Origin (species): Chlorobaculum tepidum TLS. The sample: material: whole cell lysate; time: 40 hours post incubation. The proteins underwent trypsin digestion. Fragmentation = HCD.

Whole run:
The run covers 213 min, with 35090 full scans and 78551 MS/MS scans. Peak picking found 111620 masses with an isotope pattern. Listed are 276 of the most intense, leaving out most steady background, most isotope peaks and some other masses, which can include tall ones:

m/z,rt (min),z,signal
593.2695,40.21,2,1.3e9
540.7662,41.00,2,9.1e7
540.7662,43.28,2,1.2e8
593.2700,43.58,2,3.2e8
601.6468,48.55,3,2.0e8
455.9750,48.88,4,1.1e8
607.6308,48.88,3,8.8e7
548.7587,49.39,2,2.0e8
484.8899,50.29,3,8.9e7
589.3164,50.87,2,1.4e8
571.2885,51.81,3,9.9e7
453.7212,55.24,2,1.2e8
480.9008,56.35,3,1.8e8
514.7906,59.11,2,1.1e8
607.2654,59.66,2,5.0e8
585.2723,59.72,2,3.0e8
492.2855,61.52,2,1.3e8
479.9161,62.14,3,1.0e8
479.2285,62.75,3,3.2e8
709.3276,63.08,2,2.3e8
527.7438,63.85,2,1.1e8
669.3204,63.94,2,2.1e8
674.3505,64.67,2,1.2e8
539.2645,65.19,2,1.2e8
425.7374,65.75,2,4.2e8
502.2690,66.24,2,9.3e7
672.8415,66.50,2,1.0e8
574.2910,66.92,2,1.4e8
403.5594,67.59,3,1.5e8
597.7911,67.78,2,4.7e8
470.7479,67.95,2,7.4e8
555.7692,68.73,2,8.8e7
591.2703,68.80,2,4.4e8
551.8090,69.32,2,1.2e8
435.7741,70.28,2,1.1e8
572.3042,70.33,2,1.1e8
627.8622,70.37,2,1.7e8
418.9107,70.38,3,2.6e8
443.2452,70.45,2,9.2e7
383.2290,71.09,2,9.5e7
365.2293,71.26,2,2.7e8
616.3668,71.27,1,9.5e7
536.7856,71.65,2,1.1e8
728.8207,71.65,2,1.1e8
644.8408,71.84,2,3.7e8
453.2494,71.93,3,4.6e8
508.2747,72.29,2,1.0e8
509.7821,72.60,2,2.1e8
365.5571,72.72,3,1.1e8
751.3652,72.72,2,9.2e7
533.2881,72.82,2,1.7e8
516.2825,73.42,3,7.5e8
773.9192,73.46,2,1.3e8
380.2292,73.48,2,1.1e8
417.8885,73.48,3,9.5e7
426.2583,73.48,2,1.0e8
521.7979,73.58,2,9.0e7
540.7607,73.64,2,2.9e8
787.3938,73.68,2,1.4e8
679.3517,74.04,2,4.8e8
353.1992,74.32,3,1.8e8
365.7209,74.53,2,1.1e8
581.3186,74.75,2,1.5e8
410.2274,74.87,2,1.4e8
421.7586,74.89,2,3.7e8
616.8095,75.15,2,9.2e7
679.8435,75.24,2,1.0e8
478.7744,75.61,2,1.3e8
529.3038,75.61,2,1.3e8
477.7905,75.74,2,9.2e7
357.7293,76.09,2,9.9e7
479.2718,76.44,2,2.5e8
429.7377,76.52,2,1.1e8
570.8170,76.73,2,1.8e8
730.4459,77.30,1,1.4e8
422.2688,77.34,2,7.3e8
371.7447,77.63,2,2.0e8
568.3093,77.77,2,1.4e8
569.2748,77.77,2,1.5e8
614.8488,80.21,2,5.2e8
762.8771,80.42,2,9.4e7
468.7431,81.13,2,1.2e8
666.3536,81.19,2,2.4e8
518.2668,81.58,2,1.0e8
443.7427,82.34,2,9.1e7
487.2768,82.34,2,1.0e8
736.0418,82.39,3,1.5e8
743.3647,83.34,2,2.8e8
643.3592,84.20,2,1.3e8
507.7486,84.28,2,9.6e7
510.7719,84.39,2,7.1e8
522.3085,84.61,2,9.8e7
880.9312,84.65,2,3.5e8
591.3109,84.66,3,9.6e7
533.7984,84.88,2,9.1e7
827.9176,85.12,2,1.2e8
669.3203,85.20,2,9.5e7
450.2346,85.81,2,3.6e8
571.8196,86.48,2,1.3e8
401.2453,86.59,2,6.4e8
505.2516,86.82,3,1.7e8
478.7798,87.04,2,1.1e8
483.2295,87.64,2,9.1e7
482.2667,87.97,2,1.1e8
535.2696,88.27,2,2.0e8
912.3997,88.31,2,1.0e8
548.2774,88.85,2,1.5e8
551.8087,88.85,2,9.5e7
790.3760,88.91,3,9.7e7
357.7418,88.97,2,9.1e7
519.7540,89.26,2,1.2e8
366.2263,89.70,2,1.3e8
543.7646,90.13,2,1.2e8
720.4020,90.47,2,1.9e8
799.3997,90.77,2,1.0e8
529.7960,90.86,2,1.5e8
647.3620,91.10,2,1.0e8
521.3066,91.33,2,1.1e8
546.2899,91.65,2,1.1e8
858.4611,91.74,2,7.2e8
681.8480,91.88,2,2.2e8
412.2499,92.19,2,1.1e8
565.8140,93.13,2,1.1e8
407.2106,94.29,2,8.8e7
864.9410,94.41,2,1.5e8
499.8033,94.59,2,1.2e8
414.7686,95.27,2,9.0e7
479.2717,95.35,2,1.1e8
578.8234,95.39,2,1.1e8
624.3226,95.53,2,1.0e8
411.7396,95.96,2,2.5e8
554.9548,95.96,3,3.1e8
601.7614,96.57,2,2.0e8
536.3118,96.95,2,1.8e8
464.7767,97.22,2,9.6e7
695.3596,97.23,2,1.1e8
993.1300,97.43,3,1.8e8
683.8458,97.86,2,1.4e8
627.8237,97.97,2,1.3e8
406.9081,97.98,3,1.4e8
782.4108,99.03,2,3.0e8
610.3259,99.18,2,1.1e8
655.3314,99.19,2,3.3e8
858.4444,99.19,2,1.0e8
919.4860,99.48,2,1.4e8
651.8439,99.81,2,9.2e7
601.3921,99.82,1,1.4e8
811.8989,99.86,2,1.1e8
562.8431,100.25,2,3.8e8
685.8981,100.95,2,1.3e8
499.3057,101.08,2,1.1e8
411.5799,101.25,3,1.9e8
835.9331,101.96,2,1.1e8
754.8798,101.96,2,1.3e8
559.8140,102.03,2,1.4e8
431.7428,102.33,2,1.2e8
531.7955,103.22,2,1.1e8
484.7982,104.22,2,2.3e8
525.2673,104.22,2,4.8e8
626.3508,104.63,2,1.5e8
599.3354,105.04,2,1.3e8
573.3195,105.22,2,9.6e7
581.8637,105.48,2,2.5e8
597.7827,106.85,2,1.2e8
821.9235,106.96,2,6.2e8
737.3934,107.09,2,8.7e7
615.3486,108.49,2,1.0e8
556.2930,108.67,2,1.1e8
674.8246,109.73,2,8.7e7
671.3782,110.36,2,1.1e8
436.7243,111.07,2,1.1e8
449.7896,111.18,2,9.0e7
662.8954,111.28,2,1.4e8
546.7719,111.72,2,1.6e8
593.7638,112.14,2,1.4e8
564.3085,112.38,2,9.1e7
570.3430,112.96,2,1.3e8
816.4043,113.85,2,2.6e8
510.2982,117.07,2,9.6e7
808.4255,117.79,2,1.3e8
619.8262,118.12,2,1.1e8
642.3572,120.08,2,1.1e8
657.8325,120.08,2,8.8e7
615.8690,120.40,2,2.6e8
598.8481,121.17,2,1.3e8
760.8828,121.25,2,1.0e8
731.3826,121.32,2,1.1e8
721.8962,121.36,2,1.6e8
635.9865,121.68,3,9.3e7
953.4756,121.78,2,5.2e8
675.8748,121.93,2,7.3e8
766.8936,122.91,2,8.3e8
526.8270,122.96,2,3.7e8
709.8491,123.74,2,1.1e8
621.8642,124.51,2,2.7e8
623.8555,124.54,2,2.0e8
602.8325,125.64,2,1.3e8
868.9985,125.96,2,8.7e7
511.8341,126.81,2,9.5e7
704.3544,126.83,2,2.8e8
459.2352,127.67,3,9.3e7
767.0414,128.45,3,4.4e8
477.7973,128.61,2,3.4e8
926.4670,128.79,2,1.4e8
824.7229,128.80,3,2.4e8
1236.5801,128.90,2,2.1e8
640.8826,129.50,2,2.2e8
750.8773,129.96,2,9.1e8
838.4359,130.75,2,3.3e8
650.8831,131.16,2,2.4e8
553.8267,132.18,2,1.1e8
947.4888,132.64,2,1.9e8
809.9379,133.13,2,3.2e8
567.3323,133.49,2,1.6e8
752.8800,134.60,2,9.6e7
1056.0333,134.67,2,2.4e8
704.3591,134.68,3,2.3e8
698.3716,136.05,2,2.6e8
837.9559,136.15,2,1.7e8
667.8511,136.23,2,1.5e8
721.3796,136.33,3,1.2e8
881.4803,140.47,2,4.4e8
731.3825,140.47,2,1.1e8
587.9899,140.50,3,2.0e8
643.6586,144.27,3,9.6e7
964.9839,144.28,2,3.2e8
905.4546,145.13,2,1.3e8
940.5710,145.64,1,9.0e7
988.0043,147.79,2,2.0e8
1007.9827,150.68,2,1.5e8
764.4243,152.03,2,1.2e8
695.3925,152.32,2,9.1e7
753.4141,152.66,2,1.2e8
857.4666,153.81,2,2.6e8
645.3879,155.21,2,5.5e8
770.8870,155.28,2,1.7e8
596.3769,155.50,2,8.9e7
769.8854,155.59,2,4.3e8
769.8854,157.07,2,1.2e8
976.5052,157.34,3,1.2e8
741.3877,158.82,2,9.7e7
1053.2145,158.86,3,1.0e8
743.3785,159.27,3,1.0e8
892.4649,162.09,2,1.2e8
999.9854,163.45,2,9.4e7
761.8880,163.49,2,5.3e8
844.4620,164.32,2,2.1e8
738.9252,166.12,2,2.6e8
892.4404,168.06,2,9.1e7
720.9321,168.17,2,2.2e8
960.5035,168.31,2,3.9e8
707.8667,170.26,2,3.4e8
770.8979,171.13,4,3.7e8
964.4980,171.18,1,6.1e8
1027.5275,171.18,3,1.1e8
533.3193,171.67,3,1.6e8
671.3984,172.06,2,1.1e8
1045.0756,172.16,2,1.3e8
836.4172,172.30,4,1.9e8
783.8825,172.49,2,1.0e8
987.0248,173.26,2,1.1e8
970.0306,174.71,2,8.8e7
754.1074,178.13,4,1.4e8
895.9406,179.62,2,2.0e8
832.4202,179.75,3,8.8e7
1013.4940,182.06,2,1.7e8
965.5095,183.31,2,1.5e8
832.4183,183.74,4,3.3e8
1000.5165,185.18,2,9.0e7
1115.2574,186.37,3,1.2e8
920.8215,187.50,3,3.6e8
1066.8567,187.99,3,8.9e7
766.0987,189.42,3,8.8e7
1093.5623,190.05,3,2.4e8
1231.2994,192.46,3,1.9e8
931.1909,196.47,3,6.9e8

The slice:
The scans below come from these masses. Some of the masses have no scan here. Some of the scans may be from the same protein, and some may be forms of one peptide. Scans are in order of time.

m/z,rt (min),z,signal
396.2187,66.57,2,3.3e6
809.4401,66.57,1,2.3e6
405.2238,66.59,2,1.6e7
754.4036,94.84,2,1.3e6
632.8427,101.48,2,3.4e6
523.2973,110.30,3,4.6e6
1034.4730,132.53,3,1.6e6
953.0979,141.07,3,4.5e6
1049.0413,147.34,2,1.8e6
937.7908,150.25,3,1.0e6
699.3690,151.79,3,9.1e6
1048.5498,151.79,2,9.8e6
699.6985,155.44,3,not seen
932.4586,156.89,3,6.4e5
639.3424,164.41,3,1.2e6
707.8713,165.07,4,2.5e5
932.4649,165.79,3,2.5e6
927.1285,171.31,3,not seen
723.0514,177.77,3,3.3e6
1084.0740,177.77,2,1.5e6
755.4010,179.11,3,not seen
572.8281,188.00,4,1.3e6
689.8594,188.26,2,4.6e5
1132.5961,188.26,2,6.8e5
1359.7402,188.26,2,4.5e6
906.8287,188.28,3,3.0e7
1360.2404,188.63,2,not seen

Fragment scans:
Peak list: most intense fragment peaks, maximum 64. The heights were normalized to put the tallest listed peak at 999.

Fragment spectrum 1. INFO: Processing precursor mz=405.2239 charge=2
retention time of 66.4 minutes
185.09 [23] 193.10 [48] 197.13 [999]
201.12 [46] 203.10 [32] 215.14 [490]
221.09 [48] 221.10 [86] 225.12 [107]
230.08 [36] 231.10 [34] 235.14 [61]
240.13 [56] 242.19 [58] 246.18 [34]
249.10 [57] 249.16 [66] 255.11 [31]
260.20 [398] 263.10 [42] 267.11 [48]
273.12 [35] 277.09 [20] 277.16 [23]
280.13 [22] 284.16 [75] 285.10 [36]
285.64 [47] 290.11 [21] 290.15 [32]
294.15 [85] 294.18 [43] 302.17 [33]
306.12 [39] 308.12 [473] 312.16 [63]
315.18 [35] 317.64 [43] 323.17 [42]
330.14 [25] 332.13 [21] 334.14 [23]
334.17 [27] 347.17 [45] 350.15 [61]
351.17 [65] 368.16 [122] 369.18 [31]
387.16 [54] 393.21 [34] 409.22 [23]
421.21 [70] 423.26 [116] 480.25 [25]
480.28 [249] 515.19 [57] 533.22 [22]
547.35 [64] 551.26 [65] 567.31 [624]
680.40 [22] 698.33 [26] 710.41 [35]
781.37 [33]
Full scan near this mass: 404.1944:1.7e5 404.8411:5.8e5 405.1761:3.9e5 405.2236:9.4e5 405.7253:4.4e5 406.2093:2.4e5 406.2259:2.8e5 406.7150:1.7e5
Annotation: 567.31 y5 | 215.14 a2 | 308.12 int SGY | 260.20 y2 | 480.28 y4 | 423.26 y3 | 225.12 b2-18 | 284.16 y5^2+ | 421.21 int ISGY | 312.16 b3-18 | 242.19 y2-18 | 302.17 a3 | 369.18 b4-18 | 334.17 int GYL | 680.40 y6 | 290.11 int SGY-18
Candidate: EISGYLK - 99%
Source protein: AcrB/AcrD/AcrF family protein (CT2047, Q8KAV4)
Probable second peptide in the scan: TEHM[+15.9949]FFGGDR [z=3] - 231.10 b2 | 290.15 y2 | 347.17 y3 | 368.16 b3 | 515.19 b4 | 551.26 y5 | 698.33 y6

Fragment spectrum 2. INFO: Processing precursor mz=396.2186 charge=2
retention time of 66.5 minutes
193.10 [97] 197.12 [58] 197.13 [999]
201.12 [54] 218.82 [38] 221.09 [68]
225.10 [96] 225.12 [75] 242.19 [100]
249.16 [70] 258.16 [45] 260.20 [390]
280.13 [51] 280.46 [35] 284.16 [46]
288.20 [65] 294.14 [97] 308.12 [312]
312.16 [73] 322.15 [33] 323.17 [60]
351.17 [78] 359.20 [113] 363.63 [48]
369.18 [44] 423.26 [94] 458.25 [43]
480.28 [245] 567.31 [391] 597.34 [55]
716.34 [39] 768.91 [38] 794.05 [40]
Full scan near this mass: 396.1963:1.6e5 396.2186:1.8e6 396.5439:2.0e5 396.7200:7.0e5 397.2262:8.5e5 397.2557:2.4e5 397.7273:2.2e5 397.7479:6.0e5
Relative to scan 1, the neutral mass is about 18.01 Da lighter. The peaks in common include that scan's y2, y3, y4, y5 and y5^2+.
Annotation: 197.13 a2 | 567.31 y5 | 260.20 y2 | 308.12 int SGY | 480.28 y4 | 242.19 y2-18 | 193.10 int GY-28 | 294.14 b3-18 | 423.26 y3 | 351.17 b4-18 | 225.12 b2 | 312.16 b3 | 221.09 int GY | 201.12 int IS | 284.16 y5^2+ | 369.18 b4
Candidate: [-18.0106]-EISGYLK - 65%
Source protein: AcrB/AcrD/AcrF family protein (CT2047, Q8KAV4), if the peptide is right

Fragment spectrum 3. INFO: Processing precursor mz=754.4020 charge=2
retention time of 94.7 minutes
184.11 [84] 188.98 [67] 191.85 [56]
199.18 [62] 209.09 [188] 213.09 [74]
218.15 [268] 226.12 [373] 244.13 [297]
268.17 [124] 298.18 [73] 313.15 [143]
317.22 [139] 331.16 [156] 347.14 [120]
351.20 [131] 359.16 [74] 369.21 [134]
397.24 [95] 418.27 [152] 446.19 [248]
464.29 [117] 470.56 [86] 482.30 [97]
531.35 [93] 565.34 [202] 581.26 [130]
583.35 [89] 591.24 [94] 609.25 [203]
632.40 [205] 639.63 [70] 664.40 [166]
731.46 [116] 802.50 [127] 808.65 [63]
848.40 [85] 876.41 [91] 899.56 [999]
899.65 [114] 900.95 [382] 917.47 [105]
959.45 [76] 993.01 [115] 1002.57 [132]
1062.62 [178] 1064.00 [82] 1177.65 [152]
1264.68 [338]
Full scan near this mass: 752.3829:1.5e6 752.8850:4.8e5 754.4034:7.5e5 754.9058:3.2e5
Annotation: 899.56 y9 | 226.12 b2-18 | 1264.68 y12 | 244.13 b2 | 218.15 y2 | 446.19 b4 | 632.40 y6 | 609.25 b5 | 1062.62 y10 | 331.16 b3 | 1177.65 y11 | 418.27 y4 | 313.15 b3-18 | 317.22 y3 | 369.21 int PAVT | 581.26 a5 | 802.50 y8 | 268.17 int PAV | 731.46 y7 | 482.30 int PAVTL | 591.24 b5-18 | 531.35 y5 | 876.41 b8 | 583.35 int PAVTLT | 959.45 b9-18
Candidate: DKSDYPAVTLTVAK - 99%
Source protein: AcrB/AcrD/AcrF family protein (CT2047, Q8KAV4)

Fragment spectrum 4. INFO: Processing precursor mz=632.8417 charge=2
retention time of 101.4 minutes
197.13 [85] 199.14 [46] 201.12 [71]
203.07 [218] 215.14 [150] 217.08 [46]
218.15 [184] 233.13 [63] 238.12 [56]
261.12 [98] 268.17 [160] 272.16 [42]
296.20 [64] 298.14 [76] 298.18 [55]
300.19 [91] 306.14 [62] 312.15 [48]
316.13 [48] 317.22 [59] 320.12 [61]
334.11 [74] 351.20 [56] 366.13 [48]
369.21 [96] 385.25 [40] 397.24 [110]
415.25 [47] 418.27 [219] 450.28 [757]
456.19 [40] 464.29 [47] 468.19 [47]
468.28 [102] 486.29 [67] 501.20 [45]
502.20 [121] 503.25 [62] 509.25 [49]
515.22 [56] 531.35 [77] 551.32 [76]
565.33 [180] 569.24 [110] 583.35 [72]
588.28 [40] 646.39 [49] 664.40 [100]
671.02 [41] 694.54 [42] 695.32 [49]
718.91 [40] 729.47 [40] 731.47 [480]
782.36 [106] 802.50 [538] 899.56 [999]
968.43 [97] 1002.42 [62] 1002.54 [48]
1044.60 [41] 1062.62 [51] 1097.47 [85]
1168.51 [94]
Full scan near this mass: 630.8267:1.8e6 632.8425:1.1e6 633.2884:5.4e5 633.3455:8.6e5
Compared with scan 3, this peptide measures about 243.12 Da lighter. The peaks in common include scan 3's y2, y3, y4, y5, y7, y8, y9 and y10. Shifted by that mass: scan 3's b4 to 203.07 (b2 here), b5 to 366.13 (b3 here).
Annotation: 899.56 y9 | 450.28 y9^2+ | 802.50 y8 | 731.47 y7 | 418.27 y4 | 203.07 b2 | 218.15 y2 | 268.17 int PAV | 215.14 int TL | 261.12 int YP | 369.21 int PAVT | 300.19 y3-17 | 197.13 int TL-18 | 531.35 y5 | 583.35 int PAVTLT | 201.12 y2-17 | 233.13 int YP-28 | 317.22 y3 | 1062.62 y10 | 366.13 b3 | 415.25 int VTLT | 272.16 int AVT | 1044.60 y10-18 | 385.25 int AVTL
Candidate: SDYPAVTLTVAK - 99%
Source protein: AcrB/AcrD/AcrF family protein (CT2047, Q8KAV4)

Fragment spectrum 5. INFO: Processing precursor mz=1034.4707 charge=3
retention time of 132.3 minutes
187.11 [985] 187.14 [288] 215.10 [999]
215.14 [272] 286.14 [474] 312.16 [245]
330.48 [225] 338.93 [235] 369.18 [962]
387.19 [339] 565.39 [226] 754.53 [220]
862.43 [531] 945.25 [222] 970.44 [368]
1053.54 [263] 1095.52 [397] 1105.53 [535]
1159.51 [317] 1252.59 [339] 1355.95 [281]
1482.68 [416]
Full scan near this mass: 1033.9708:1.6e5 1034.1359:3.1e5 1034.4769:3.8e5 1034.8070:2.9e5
Annotation: 215.10 b2 | 187.11 a2 | 369.18 b4-18 | 1105.53 y11 | 862.43 y9 | 286.14 b3 | 1482.68 y14 | 387.19 b4 | 1252.59 y12 | 187.14 int TI-28 | 215.14 int TI
Candidate: DVATITDGPEEVNNYTEFGWGAASGEKDK isolated at M+1 - 75%; or DVATITDGPEEVN[+0.9840]NYTEFGWGAASGEKDK - 10%; or DVATITDGPEEVNN[+0.9840]YTEFGWGAASGEKDK - 5%
Source protein: AcrB/AcrD/AcrF family protein (CT2047, Q8KAV4)

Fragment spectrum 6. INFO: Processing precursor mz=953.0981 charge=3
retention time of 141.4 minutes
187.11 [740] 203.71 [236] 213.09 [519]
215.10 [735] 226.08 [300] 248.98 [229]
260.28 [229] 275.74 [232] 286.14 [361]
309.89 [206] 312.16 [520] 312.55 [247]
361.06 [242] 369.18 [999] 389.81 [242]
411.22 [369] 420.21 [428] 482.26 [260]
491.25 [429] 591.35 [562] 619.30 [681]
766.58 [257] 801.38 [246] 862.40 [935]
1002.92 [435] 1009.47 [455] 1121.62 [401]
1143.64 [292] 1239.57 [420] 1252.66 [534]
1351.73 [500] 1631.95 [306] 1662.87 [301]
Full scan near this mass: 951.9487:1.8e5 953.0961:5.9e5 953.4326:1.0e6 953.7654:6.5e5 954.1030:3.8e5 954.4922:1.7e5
Annotation: 369.18 b4-18 | 862.40 y9 | 187.11 a2 | 215.10 b2 | 619.30 y7 | 1009.47 y10 | 491.25 y5 | 420.21 y4 | 1239.57 y12 | 286.14 b3 | 482.26 b5-18
Candidate: DVATITDGPEEVNNYTEFGWGAASGEK - 90%
Source protein: AcrB/AcrD/AcrF family protein (CT2047, Q8KAV4)
Probable second peptide in the scan: NQPDVVMTTNITPSIFK [z=2] - 591.35 y5 | 1121.62 y10 | 1252.66 y11 | 1351.73 y12

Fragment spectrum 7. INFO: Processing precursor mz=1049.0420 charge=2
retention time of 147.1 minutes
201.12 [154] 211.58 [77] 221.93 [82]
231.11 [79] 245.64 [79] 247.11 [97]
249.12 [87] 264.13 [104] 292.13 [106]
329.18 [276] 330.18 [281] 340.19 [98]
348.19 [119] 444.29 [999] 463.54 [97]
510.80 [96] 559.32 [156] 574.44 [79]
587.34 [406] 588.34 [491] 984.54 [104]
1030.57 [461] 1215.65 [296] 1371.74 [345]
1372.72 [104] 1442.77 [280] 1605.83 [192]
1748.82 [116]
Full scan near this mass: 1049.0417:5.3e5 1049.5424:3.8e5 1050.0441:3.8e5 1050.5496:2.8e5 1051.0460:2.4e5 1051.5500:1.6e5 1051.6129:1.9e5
Annotation: 444.29 y4 | 1030.57 y9 | 1371.74 y13 | 1215.65 y11 | 1442.77 y14 | 329.18 b3 | 1605.83 y15 | 559.32 y5 | 201.12 b2 | 292.13 int QY | 264.13 int QY-28
Candidate: SIQYYAGVNAPINFN[+0.9840]GLVR - 99%
Source protein: AcrB/AcrD/AcrF family protein (CT2047, Q8KAV4)

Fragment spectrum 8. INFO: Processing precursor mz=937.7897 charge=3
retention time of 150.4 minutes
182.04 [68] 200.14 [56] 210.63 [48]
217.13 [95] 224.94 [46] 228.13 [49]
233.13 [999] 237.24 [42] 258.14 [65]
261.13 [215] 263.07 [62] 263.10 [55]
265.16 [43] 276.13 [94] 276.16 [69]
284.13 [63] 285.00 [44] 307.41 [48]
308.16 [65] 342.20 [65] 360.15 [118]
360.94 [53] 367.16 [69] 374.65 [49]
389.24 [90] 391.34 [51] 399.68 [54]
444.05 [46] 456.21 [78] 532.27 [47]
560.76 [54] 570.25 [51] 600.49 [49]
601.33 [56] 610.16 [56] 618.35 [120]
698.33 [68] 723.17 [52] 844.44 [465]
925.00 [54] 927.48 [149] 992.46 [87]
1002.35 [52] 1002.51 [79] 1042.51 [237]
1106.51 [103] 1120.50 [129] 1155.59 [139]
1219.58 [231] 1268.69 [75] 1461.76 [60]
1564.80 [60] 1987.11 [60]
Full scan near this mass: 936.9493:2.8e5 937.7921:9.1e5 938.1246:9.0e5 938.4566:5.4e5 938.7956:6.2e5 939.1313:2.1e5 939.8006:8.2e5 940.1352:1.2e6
Annotation: 233.13 a2 | 844.44 y8 | 1042.51 y10-64 | 1219.58 y11 | 261.13 b2 | 927.48 y9-64 | 1155.59 y11-64 | 618.35 y6 | 360.15 int PFD | 1106.51 y10 | 276.13 int FQ | 389.24 y3 | 456.21 int PEGTA | 276.16 y2 | 258.14 y2-18 | 342.20 int IID | 284.13 int PEG | 263.07 int DM[+15.9949] | 200.14 int QV-28 | 263.10 int FD | 228.13 int QV
Candidate: M[+15.9949]LPFDNKNEFQVIIDM[+15.9949]PEGTALEK - 90%
Source protein: AcrB/AcrD/AcrF family protein (CT2047, Q8KAV4)

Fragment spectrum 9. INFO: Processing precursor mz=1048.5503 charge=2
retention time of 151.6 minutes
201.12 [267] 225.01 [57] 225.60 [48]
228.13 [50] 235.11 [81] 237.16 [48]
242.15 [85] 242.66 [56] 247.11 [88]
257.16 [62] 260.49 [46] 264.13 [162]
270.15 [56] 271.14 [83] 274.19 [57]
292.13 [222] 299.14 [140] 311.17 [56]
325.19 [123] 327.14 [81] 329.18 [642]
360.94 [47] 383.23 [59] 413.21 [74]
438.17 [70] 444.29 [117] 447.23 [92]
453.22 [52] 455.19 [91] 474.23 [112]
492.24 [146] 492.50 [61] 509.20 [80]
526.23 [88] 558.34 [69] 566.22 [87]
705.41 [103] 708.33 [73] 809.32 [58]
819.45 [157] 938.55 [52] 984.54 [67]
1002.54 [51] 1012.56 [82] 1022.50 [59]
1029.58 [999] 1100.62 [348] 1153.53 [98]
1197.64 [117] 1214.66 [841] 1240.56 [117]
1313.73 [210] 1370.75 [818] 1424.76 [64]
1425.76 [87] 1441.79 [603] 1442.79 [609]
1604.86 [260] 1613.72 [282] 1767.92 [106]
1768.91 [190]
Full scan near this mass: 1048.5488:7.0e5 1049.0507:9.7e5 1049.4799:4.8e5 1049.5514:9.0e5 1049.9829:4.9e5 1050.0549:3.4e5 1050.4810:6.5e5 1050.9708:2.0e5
Compared with scan 7, this peptide measures about 0.98 Da lighter. Recurring here: that scan's b2, b3 and y4. Moved by the same mass: that scan's y5 to 558.34, y9 to 1029.58, y11 to 1214.66, y13 to 1370.75, y14 to 1441.79.
Annotation: 1029.58 y9 | 1214.66 y11 | 1370.75 y13 | 329.18 b3 | 1442.79 y14 isotope | 1441.79 y14 | 1100.62 y10 | 201.12 b2 | 1604.86 y15 | 292.13 int QY | 1313.73 y12 | 1768.91 y16 isotope | 264.13 int QY-28 | 819.45 y7 | 492.24 b4 | 299.14 int YY-28 | 325.19 int PIN | 1197.64 y11-17 | 444.29 y4 | 474.23 b4-18 | 1767.92 y16 | 705.41 y6 | 455.19 int QYY | 526.23 int QYYA | 1425.76 y14-17 isotope | 242.15 int IQ | 1012.56 y9-17 | 235.11 int YA | 327.14 int YY | 708.33 b6-18 | 558.34 y5 | 1424.76 y14-17 | 257.16 y2-17 | 274.19 y2 | 311.17 b3-18 | 228.13 int IN
Candidate: SIQYYAGVNAPINFNGLVR - 99%
Source protein: AcrB/AcrD/AcrF family protein (CT2047, Q8KAV4)
Probable second peptide in the scan: GNVVDPFESMEQYGADAIR [z=2] - 271.14 b3 | 1153.53 y10 | 1240.56 y11 | 1613.72 y14

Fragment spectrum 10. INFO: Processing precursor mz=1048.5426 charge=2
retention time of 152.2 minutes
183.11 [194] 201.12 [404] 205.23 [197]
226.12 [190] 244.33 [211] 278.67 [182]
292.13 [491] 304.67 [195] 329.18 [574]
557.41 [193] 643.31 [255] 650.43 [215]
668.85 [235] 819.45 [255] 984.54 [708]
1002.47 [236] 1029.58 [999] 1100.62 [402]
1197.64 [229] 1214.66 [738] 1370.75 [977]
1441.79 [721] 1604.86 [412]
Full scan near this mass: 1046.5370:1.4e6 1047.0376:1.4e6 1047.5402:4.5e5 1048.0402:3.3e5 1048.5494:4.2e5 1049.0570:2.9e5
The same precursor as scan 9. Recurring here: scan 9's b3, y7, y9, y10, y11, y13, y14 and y15.
Annotation: 1029.58 y9 | 1370.75 y13 | 1214.66 y11 | 1441.79 y14 | 329.18 b3 | 292.13 int QY | 1604.86 y15 | 201.12 b2 | 1100.62 y10 | 819.45 y7 | 1197.64 y11-17 | 183.11 b2-18
Candidate: SIQYYAGVNAPINFNGLVR - 90%
Source protein: AcrB/AcrD/AcrF family protein (CT2047, Q8KAV4)

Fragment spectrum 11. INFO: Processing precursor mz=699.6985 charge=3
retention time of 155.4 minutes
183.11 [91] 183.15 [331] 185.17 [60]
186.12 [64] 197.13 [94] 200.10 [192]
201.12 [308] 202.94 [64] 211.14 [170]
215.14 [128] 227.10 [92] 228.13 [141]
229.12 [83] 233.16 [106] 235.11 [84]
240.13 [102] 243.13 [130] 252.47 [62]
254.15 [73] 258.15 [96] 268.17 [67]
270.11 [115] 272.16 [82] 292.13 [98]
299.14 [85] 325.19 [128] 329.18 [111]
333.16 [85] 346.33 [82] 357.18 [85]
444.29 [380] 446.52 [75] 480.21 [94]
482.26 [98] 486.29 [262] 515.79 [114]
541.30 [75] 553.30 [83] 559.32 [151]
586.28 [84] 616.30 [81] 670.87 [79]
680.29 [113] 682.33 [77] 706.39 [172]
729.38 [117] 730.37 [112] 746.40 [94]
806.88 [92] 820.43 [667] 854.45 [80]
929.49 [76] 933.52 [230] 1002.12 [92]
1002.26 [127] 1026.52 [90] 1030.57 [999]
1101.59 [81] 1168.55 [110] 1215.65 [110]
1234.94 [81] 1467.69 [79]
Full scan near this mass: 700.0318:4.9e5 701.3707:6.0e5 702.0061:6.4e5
The same neutral mass as scan 7, at another charge, but 8 min later. The peaks in common include scan 7's b2, b3, y4, y5, y9 and y11.
Annotation: 1030.57 y9 | 820.43 y7 | 444.29 y4 | 201.12 b2 | 933.52 y8 | 706.39 y6 | 559.32 y5 | 228.13 int AGV | 325.19 int PIN | 515.79 y9^2+ | 329.18 b3 | 1215.65 y11 | 292.13 int YAG | 183.11 b2-18
Candidate: SIQYYAGVNAPINFN[+0.9840]GLVR - 99%
Source protein: AcrB/AcrD/AcrF family protein (CT2047, Q8KAV4)

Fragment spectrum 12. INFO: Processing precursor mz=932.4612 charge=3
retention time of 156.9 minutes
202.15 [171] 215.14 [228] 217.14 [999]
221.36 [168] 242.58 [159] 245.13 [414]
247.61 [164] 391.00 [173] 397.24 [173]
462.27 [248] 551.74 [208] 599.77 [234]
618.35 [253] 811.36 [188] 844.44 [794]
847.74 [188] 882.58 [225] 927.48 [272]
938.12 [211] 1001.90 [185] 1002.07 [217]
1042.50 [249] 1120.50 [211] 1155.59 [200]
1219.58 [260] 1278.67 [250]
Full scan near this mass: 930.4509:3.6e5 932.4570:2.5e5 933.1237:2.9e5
Compared with scan 8, the neutral mass is about 15.99 Da lighter. The peaks in common include scan 8's y6, y8 and y11.
Annotation: 217.14 a2 | 844.44 y8 | 245.13 b2 | 927.48 y9-64 | 1219.58 y11 | 618.35 y6 | 1042.50 y10-64 | 1155.59 y11-64
Candidate: MLPFDNKNEFQVIIDM[+15.9949]PEGTALEK - 60%
Source protein: AcrB/AcrD/AcrF family protein (CT2047, Q8KAV4), if the peptide is right

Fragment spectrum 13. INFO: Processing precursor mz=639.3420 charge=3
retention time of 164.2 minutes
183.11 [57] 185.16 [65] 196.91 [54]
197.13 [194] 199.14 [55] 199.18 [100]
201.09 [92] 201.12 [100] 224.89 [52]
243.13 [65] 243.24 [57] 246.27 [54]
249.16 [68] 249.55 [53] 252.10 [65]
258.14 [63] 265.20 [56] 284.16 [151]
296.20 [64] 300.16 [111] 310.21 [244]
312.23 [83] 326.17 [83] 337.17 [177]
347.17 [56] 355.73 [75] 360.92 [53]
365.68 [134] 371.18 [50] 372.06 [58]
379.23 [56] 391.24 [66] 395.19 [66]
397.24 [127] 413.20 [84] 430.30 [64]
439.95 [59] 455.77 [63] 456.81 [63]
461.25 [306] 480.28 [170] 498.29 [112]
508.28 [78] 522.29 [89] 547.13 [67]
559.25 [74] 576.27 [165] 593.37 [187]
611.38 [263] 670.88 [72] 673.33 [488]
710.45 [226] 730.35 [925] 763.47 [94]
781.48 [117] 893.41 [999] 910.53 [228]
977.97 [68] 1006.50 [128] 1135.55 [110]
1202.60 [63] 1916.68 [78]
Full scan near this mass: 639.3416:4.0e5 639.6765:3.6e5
Annotation: 893.41 y8 | 730.35 y7 | 673.33 y6 | 461.25 y4 | 611.38 b6 | 310.21 b3 | 910.53 b9 | 710.45 b7 | 197.13 b2 | 593.37 b6-18 | 337.17 y6^2+ | 480.28 b5-18 | 576.27 y5 | 365.68 y7^2+ | 1006.50 y9 | 397.24 b4 | 781.48 b8 | 498.29 b5 | 300.16 int VAE | 1135.55 y10 | 201.12 int LS | 763.47 b8-18 | 201.09 int AE | 559.25 y5-17 | 243.13 int EI | 183.11 int LS-18 | 379.23 b4-18
Candidate: PVLSTIVAEIYGPDQASR - 99%
Source protein: AcrB/AcrD/AcrF family protein (CT2047, Q8KAV4)

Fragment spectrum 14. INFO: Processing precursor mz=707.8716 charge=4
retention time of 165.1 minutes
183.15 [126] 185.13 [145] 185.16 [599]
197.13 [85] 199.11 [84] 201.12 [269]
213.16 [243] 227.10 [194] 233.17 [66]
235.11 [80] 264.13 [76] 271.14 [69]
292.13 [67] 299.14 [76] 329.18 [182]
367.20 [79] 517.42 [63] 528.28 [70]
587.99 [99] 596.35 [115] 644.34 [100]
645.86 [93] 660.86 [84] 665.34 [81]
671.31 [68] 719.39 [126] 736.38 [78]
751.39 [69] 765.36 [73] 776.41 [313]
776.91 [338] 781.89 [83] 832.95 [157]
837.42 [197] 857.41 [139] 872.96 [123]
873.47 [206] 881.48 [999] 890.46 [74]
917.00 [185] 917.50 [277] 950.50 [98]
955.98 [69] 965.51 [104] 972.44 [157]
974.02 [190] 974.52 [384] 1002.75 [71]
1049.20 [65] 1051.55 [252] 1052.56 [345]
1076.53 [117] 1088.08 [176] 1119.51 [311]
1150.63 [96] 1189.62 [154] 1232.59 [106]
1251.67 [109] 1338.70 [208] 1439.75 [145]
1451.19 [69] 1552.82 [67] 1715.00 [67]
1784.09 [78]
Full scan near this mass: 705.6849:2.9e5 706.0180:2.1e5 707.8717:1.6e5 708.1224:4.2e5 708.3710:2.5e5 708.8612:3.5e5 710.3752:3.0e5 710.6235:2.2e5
Against scan 11, the neutral mass is about 731.38 Da heavier. Recurring here: that scan's b2 and b3. Shifted by that mass, divided by the ion's charge: that scan's y9^2+ to 881.48 (y14^2+ here).
Annotation: 881.48 y14^2+ | 974.52 y16^2+ isotope | 776.91 y12^2+ isotope | 776.41 y12^2+ | 917.50 y15^2+ isotope | 201.12 b2 | 873.47 y14-17^2+ isotope | 974.02 y16^2+ | 917.00 y15^2+ | 329.18 b3 | 832.95 y13^2+ | 719.39 y11^2+ | 872.96 y14-17^2+ | 965.51 y16-17^2+ | 587.99 y14^3+ | 645.86 y10^2+ | 890.46 y6-17 | 765.36 b7-18 | 751.39 y5 | 271.14 int GVN | 292.13 int YAG
Candidate: SIQYYAGVNAPINFNGLVRHYYLR - 90%
Source protein: AcrB/AcrD/AcrF family protein (CT2047, Q8KAV4)
Probable second peptide in the scan: ALIFDSVFDAYR [z=2] - 185.13 b2 | 857.41 y7 | 972.44 y8 | 1119.51 y9 | 1232.59 y10

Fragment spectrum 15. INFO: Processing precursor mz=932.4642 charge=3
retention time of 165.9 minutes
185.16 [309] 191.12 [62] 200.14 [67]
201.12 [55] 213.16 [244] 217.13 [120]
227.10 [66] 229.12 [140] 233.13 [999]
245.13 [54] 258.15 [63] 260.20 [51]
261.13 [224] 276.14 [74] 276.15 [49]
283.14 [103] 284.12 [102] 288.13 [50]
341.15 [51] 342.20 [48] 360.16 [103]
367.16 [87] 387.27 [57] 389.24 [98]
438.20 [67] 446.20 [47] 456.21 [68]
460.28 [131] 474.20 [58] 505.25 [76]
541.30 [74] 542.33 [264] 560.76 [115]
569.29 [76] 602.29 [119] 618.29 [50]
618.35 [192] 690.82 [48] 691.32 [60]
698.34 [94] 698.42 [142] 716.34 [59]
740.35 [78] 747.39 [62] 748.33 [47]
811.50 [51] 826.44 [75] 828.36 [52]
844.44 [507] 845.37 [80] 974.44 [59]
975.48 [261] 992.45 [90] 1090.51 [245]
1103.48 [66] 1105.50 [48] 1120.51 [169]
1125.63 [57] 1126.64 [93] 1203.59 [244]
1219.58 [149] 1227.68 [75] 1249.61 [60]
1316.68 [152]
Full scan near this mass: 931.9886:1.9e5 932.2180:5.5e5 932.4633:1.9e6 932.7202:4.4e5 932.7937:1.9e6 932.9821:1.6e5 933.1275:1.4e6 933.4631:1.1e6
Against scan 8, this peptide measures about 15.98 Da lighter. Recurring here: that scan's b2, y2, y3, y6 and y8. Shifted by that mass: scan 8's y10 to 1090.51, y11 to 1203.59.
Annotation: 233.13 a2 | 844.44 y8 | 185.16 int VI-28 | 975.48 y9 | 1090.51 y10 | 213.16 int VI | 1203.59 y11 | 261.13 b2 | 618.35 y6 | 1316.68 y12 | 229.12 int ID | 460.28 y4 | 217.13 int PF-28 | 602.29 y11^2+ | 360.16 int PFD | 284.12 int PEG | 389.24 y3 | 740.35 b12^2+ | 505.25 b4 | 569.29 int PEGTAL | 826.44 y8-18 | 276.14 int FQ | 456.21 int PEGTA | 227.10 int PE | 258.15 y2-18 | 747.39 y7 | 691.32 b11^2+ isotope | 716.34 int PFDNKN | 474.20 int PFDN | 201.12 int ID-28 | 245.13 int PF | 276.15 y2 | 1105.50 b9 | 690.82 b11^2+ | 342.20 int IID
Candidate: M[+15.9949]LPFDNKNEFQVIIDMPEGTALEK - 90%
Source protein: AcrB/AcrD/AcrF family protein (CT2047, Q8KAV4)

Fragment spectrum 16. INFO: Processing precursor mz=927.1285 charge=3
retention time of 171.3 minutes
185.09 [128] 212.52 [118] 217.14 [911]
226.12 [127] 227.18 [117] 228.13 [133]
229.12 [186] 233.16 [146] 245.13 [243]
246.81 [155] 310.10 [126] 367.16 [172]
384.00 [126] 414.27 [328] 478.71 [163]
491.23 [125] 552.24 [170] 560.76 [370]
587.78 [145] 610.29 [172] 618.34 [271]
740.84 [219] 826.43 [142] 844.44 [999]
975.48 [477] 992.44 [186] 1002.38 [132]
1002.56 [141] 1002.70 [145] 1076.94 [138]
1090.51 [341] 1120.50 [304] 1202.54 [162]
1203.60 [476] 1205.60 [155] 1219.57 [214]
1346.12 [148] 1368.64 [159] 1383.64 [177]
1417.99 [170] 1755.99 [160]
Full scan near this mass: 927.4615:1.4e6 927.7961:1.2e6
Relative to scan 15, this peptide measures about 16.01 Da lighter. The peaks in common include that scan's y6, y8, y9, y10 and y11.
Annotation: 844.44 y8 | 217.14 a2 | 975.48 y9 | 1203.60 y11 | 1090.51 y10 | 618.34 y6 | 245.13 b2 | 229.12 int ID | 826.43 y8-18 | 228.13 int QV | 227.18 int II
Candidate: MLPFDNKNEFQVIIDMPEGTALEK - 90%
Source protein: AcrB/AcrD/AcrF family protein (CT2047, Q8KAV4)

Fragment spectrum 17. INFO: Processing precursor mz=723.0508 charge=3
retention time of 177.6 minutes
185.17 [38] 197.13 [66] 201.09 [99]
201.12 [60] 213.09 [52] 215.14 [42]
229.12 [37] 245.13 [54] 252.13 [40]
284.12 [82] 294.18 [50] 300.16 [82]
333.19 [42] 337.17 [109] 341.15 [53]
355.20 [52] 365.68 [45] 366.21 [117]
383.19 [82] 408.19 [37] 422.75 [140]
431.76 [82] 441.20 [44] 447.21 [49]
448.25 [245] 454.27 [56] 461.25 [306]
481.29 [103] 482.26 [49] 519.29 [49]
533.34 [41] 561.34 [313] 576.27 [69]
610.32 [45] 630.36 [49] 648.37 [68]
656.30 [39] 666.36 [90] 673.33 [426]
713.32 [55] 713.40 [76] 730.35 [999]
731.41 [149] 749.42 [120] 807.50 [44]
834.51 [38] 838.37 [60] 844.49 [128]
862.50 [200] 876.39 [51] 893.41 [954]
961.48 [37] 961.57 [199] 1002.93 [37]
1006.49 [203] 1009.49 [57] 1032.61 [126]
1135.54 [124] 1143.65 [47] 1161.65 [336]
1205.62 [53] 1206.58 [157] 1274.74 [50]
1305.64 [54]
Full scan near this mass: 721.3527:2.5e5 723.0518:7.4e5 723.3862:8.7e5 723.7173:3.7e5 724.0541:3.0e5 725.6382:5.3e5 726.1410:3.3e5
Against scan 13, this peptide measures about 251.13 Da heavier. The peaks in common include scan 13's y5, y6, y6^2+, y7, y7^2+, y8, y9 and y10. Moved by the same mass: scan 13's b2 to 448.25 (b5 here), b3 to 561.34 (b6 here), b4 to 648.37 (b7 here), b5 to 749.42 (b8 here), b6 to 862.50 (b9 here).
Annotation: 730.35 y7 | 893.41 y8 | 673.33 y6 | 1161.65 b12 | 561.34 b6 | 461.25 y4 | 448.25 b5 | 1006.49 y9 | 862.50 b9 | 961.57 b10 | 1206.58 y11 | 731.41 b8-18 | 844.49 b9-18 | 1032.61 b11 | 1135.54 y10 | 749.42 b8 | 337.17 y6^2+ | 201.09 int AE | 300.16 int VAE | 576.27 y5 | 648.37 b7 | 197.13 int PV | 201.12 int LS | 713.32 y7-17 | 1305.64 y12 | 341.15 int PDQ | 213.09 int PD | 876.39 y8-17 | 294.18 int PPV | 1274.74 b13 | 447.21 y8^2+ | 630.36 b7-18 | 1143.65 b12-18 | 365.68 y7^2+ | 215.14 int TI | 333.19 y3 | 533.34 a6 | 252.13 b3 | 656.30 y6-17 | 834.51 a9
Candidate: PGPPVLSTIVAEIYGPDQASR - 99%
Source protein: AcrB/AcrD/AcrF family protein (CT2047, Q8KAV4)

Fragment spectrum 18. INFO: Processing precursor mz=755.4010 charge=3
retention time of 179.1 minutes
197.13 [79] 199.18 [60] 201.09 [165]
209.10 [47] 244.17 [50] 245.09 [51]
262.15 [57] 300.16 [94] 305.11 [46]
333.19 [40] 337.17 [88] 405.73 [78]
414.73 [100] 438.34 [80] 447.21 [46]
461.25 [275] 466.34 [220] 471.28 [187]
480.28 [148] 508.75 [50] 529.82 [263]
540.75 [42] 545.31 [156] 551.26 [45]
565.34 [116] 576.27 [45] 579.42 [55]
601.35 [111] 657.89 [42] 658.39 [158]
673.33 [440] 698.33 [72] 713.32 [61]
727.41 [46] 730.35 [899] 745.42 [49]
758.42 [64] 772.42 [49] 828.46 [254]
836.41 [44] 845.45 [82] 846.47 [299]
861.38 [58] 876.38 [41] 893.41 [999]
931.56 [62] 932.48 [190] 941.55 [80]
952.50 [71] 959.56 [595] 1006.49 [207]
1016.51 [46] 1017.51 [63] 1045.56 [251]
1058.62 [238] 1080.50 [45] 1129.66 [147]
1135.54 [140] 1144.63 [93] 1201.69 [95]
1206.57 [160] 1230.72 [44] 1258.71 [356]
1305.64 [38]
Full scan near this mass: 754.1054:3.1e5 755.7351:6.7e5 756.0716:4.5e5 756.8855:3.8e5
Relative to scan 17, the neutral mass is about 97.05 Da heavier. Shared peaks include scan 17's y6^2+, y7, y8, y8^2+, y9, y10, y11 and y12. Moved by the same mass: that scan's b5 to 545.31 (b6 here), b6 to 658.39 (b7 here), b7 to 745.42 (b8 here), b8 to 846.47 (b9 here), b9 to 959.56 (b10 here).
Annotation: 893.41 y8 | 730.35 y7 | 959.56 b10 | 673.33 y6 | 1258.71 b13 | 846.47 b9 | 461.25 y4 | 828.46 b9-18 | 1058.62 b11 | 1006.49 y9 | 201.09 int AE | 1206.57 y11 | 658.39 b7 | 545.31 b6 | 1129.66 b12 | 1135.54 y10 | 300.16 int VAE | 337.17 y6^2+ | 941.55 b10-18 | 197.13 int PV | 931.56 a10 | 713.32 y7-17 | 262.15 y2 | 745.42 b8 | 727.41 b8-18 | 447.21 y8^2+ | 576.27 y5 | 876.38 y8-17 | 333.19 y3 | 1305.64 y12
Candidate: PPGPPVLSTIVAEIYGPDQASR - 99%
Source protein: AcrB/AcrD/AcrF family protein (CT2047, Q8KAV4)

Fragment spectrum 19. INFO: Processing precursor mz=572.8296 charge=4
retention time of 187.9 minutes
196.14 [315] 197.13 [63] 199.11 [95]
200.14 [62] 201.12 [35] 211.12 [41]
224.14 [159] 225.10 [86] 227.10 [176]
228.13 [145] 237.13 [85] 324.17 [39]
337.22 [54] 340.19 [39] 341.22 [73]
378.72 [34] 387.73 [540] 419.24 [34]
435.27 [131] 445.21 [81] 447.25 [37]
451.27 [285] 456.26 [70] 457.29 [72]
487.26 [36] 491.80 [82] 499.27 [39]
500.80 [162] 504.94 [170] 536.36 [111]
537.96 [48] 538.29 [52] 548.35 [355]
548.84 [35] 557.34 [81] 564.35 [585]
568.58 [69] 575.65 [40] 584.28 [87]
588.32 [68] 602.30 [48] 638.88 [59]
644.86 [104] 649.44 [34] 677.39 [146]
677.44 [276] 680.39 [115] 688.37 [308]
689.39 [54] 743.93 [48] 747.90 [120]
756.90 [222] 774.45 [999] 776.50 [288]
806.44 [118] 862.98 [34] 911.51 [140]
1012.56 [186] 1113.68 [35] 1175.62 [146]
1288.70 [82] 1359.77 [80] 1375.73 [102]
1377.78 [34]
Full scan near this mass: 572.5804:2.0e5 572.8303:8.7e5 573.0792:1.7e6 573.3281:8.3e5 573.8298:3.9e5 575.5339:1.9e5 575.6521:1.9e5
Annotation: 500.80 y10^2+ | 1175.62 b11 | 1288.70 b12 | 557.34 y11^2+ | 1359.77 b13 | 568.58 precursor-17^4+ | 1113.68 y11
Candidate: TWIAFGVVGLMLAGAIAM[+15.9949]IPLK - 60%
Source protein: AcrB/AcrD/AcrF family protein (CT2047, Q8KAV4), if the peptide is right

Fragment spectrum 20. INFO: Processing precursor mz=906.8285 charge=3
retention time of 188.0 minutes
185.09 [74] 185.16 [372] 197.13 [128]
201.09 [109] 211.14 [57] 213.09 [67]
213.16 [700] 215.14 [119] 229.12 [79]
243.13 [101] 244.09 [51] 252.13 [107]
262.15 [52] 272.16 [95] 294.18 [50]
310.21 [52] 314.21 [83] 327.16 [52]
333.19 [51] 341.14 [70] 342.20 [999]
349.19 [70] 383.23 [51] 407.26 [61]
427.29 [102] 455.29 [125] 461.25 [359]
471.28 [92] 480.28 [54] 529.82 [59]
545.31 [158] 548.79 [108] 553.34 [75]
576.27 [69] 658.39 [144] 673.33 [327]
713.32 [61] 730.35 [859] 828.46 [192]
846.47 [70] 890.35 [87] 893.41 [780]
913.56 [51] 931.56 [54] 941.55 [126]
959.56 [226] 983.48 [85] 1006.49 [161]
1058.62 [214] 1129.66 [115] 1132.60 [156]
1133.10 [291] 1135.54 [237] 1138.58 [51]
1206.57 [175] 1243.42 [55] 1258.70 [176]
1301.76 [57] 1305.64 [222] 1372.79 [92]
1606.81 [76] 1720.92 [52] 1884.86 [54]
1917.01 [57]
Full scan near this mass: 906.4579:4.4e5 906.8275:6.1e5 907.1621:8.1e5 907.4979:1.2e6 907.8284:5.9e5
Relative to scan 18, this peptide measures about 454.28 Da heavier. Recurring here: scan 18's y4, y6, y7, y8, y9, y10, y11 and y12.
Annotation: 342.20 b3 | 730.35 y7 | 893.41 y8 | 213.16 b2 | 185.16 a2 | 461.25 y4 | 673.33 y6 | 1133.10 y22^2+ isotope | 1135.54 y10 | 1305.64 y12 | 1206.57 y11 | 1006.49 y9 | 545.31 int PPGPPV | 1132.60 y22^2+ | 197.13 int PV | 455.29 b4 | 215.14 int TI | 201.09 int AE | 252.13 int PPG | 427.29 a4 | 243.13 int EI | 314.21 a3 | 229.12 int VE | 1606.81 y15 | 185.09 int PD-28 | 341.14 int PDQ | 349.19 int PPGP | 213.09 int PD | 713.32 y7-17 | 407.26 int PPVL | 211.14 int IP | 262.15 y2 | 310.21 int PVL | 333.19 y3 | 244.09 int DQ | 294.18 int PPV
Candidate: IVEIPPGPPVLSTIVAEIYGPDQASR - 99%
Source protein: AcrB/AcrD/AcrF family protein (CT2047, Q8KAV4)

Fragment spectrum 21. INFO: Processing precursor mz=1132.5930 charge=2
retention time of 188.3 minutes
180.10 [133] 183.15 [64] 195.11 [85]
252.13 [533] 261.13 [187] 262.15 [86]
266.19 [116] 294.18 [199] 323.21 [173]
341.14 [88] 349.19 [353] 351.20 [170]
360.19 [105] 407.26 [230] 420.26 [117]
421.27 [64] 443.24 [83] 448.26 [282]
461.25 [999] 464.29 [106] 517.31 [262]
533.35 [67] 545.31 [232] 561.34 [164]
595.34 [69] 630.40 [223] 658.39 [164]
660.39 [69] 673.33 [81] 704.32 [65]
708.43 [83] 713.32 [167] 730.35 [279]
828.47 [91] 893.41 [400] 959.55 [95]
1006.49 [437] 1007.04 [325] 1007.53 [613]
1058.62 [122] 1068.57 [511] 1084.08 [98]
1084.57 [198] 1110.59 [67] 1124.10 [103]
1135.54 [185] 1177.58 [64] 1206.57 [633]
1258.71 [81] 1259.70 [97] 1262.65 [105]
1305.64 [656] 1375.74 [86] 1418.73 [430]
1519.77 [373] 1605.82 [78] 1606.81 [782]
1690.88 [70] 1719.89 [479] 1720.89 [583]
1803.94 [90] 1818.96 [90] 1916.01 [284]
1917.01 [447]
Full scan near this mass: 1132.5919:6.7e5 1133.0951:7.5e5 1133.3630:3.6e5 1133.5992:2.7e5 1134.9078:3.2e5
Same neutral mass as scan 18, in a different charge state, but 9 min later. Recurring here: that scan's y4, y6, y7, y8, y9, y10, y11 and y12.
Annotation: 461.25 y4 | 1606.81 y15 | 1305.64 y12 | 1206.57 y11 | 1007.53 y19^2+ isotope | 1720.89 y16 isotope | 252.13 b3 | 1719.89 y16 | 1917.01 y18 isotope | 1006.49 y9 | 1418.73 y13 | 893.41 y8 | 1519.77 y14 | 349.19 b4 | 1007.04 y19^2+ | 1916.01 y18 | 448.26 int PGPPV | 730.35 y7 | 517.31 a6 | 545.31 b6 | 407.26 int PPVL | 630.40 a7 | 294.18 int PPV | 1084.57 y21^2+ isotope | 1135.54 y10 | 351.20 int GPPV | 713.32 y7-17 | 658.39 b7 | 561.34 int PGPPVL | 1058.62 b11 | 1084.08 y21^2+ | 959.55 b10 | 1818.96 y17 | 1803.94 b18 | 341.14 int PDQ | 262.15 y2 | 195.11 b2 | 443.24 y4-18 | 1258.71 b13 | 673.33 y6
Candidate: PPGPPVLSTIVAEIYGPDQASR - 90%
Source protein: AcrB/AcrD/AcrF family protein (CT2047, Q8KAV4)

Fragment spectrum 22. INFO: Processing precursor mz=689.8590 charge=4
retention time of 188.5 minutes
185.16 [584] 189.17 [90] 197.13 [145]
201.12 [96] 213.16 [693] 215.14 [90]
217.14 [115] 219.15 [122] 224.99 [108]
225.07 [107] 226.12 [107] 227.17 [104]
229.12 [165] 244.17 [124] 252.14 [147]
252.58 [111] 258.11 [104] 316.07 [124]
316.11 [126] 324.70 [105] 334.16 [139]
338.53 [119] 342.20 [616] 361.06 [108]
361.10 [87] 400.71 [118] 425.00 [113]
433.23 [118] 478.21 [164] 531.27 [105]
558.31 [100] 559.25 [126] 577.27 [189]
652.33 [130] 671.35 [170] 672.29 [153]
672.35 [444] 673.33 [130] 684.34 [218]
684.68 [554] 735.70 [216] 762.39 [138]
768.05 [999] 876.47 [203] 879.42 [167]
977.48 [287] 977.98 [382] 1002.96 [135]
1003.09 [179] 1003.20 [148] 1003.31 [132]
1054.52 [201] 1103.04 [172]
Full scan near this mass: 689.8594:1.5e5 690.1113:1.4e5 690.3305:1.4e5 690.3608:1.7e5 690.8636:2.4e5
Annotation: 213.16 b2 | 342.20 b3 | 185.16 a2 | 977.98 y18^2+ isotope | 977.48 y18^2+ | 1054.52 y20^2+ | 1103.04 y21^2+ | 879.42 y16^2+ | 672.29 y12^2+ | 252.14 int PPG | 673.33 y6 | 559.25 y5-17
Candidate: IVEIPPGPPVLSTIVAEIYGPDQASR with a calcium ion in place of two protons (+37.947 Da) (unlocalised) - 40%
Source protein: AcrB/AcrD/AcrF family protein (CT2047, Q8KAV4), if the peptide is right

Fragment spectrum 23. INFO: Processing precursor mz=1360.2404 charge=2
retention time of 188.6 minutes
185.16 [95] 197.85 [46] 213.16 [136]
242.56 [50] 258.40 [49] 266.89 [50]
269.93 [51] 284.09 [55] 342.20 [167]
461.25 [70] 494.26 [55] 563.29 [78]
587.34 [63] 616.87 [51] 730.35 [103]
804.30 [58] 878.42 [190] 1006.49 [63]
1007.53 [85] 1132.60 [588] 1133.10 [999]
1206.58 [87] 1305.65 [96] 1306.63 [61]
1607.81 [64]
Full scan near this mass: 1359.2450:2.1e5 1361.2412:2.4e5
Annotation: 1133.10 y22^2+ isotope | 1132.60 y22^2+ | 342.20 b3 | 213.16 b2 | 730.35 y7 | 1305.65 y12 | 185.16 a2 | 1206.58 y11 | 461.25 y4 | 1006.49 y9
Candidate: IVEIPPGPPVLSTIVAEIYGPDQASR isolated at M+1 - 90%
Source protein: AcrB/AcrD/AcrF family protein (CT2047, Q8KAV4)

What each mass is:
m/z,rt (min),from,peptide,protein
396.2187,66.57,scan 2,[-18.0106]-EISGYLK (uncertain),"AcrB/AcrD/AcrF family protein (Q8KAV4), if the peptide is right"
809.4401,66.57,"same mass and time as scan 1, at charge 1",EISGYLK,AcrB/AcrD/AcrF family protein (Q8KAV4)
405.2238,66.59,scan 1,EISGYLK,AcrB/AcrD/AcrF family protein (Q8KAV4)
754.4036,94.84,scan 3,DKSDYPAVTLTVAK,AcrB/AcrD/AcrF family protein (Q8KAV4)
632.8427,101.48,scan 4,SDYPAVTLTVAK,AcrB/AcrD/AcrF family protein (Q8KAV4)
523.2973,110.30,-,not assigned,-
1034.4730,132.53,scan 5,DVATITDGPEEVNNYTEFGWGAASGEKDK isolated at M+1 (uncertain),AcrB/AcrD/AcrF family protein (Q8KAV4)
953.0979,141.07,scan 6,DVATITDGPEEVNNYTEFGWGAASGEK,AcrB/AcrD/AcrF family protein (Q8KAV4)
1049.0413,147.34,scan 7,SIQYYAGVNAPINFN[+0.9840]GLVR,AcrB/AcrD/AcrF family protein (Q8KAV4)
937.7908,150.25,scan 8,M[+15.9949]LPFDNKNEFQVIIDM[+15.9949]PEGTALEK,AcrB/AcrD/AcrF family protein (Q8KAV4)
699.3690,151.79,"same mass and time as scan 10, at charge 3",SIQYYAGVNAPINFNGLVR,AcrB/AcrD/AcrF family protein (Q8KAV4)
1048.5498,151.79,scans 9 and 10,SIQYYAGVNAPINFNGLVR,AcrB/AcrD/AcrF family protein (Q8KAV4)
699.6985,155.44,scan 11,SIQYYAGVNAPINFN[+0.9840]GLVR,AcrB/AcrD/AcrF family protein (Q8KAV4)
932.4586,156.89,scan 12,MLPFDNKNEFQVIIDM[+15.9949]PEGTALEK (uncertain),"AcrB/AcrD/AcrF family protein (Q8KAV4), if the peptide is right"
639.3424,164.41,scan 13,PVLSTIVAEIYGPDQASR,AcrB/AcrD/AcrF family protein (Q8KAV4)
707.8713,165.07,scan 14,SIQYYAGVNAPINFNGLVRHYYLR,AcrB/AcrD/AcrF family protein (Q8KAV4)
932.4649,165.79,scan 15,M[+15.9949]LPFDNKNEFQVIIDMPEGTALEK,AcrB/AcrD/AcrF family protein (Q8KAV4)
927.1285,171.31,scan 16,MLPFDNKNEFQVIIDMPEGTALEK,AcrB/AcrD/AcrF family protein (Q8KAV4)
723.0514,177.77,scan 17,PGPPVLSTIVAEIYGPDQASR,AcrB/AcrD/AcrF family protein (Q8KAV4)
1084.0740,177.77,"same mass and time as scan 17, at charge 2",PGPPVLSTIVAEIYGPDQASR,AcrB/AcrD/AcrF family protein (Q8KAV4)
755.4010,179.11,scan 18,PPGPPVLSTIVAEIYGPDQASR,AcrB/AcrD/AcrF family protein (Q8KAV4)
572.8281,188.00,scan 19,TWIAFGVVGLMLAGAIAM[+15.9949]IPLK (uncertain),"AcrB/AcrD/AcrF family protein (Q8KAV4), if the peptide is right"
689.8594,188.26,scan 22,"IVEIPPGPPVLSTIVAEIYGPDQASR, carrying a calcium ion in place of two protons (+37.947 Da) at an undetermined site (only a guess)","AcrB/AcrD/AcrF family protein (Q8KAV4), if the peptide is right"
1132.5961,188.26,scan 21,PPGPPVLSTIVAEIYGPDQASR,AcrB/AcrD/AcrF family protein (Q8KAV4)
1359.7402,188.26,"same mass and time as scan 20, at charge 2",IVEIPPGPPVLSTIVAEIYGPDQASR,AcrB/AcrD/AcrF family protein (Q8KAV4)
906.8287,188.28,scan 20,IVEIPPGPPVLSTIVAEIYGPDQASR,AcrB/AcrD/AcrF family protein (Q8KAV4)
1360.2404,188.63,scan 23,IVEIPPGPPVLSTIVAEIYGPDQASR isolated at M+1,AcrB/AcrD/AcrF family protein (Q8KAV4)

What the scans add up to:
- Scans 1, 3, 4, 5, 6, 7, 8, 9, 10, 11, 13, 14, 15, 16, 17, 18, 20, 21 and 23: 12 peptides of AcrB/AcrD/AcrF family protein (CT2047, Q8KAV4). These scans cover residues 261-301, 567-590, 597-603, 610-633 and 679-704 of its 1077 residues. Scans 2, 12, 19 and 22 may belong here too.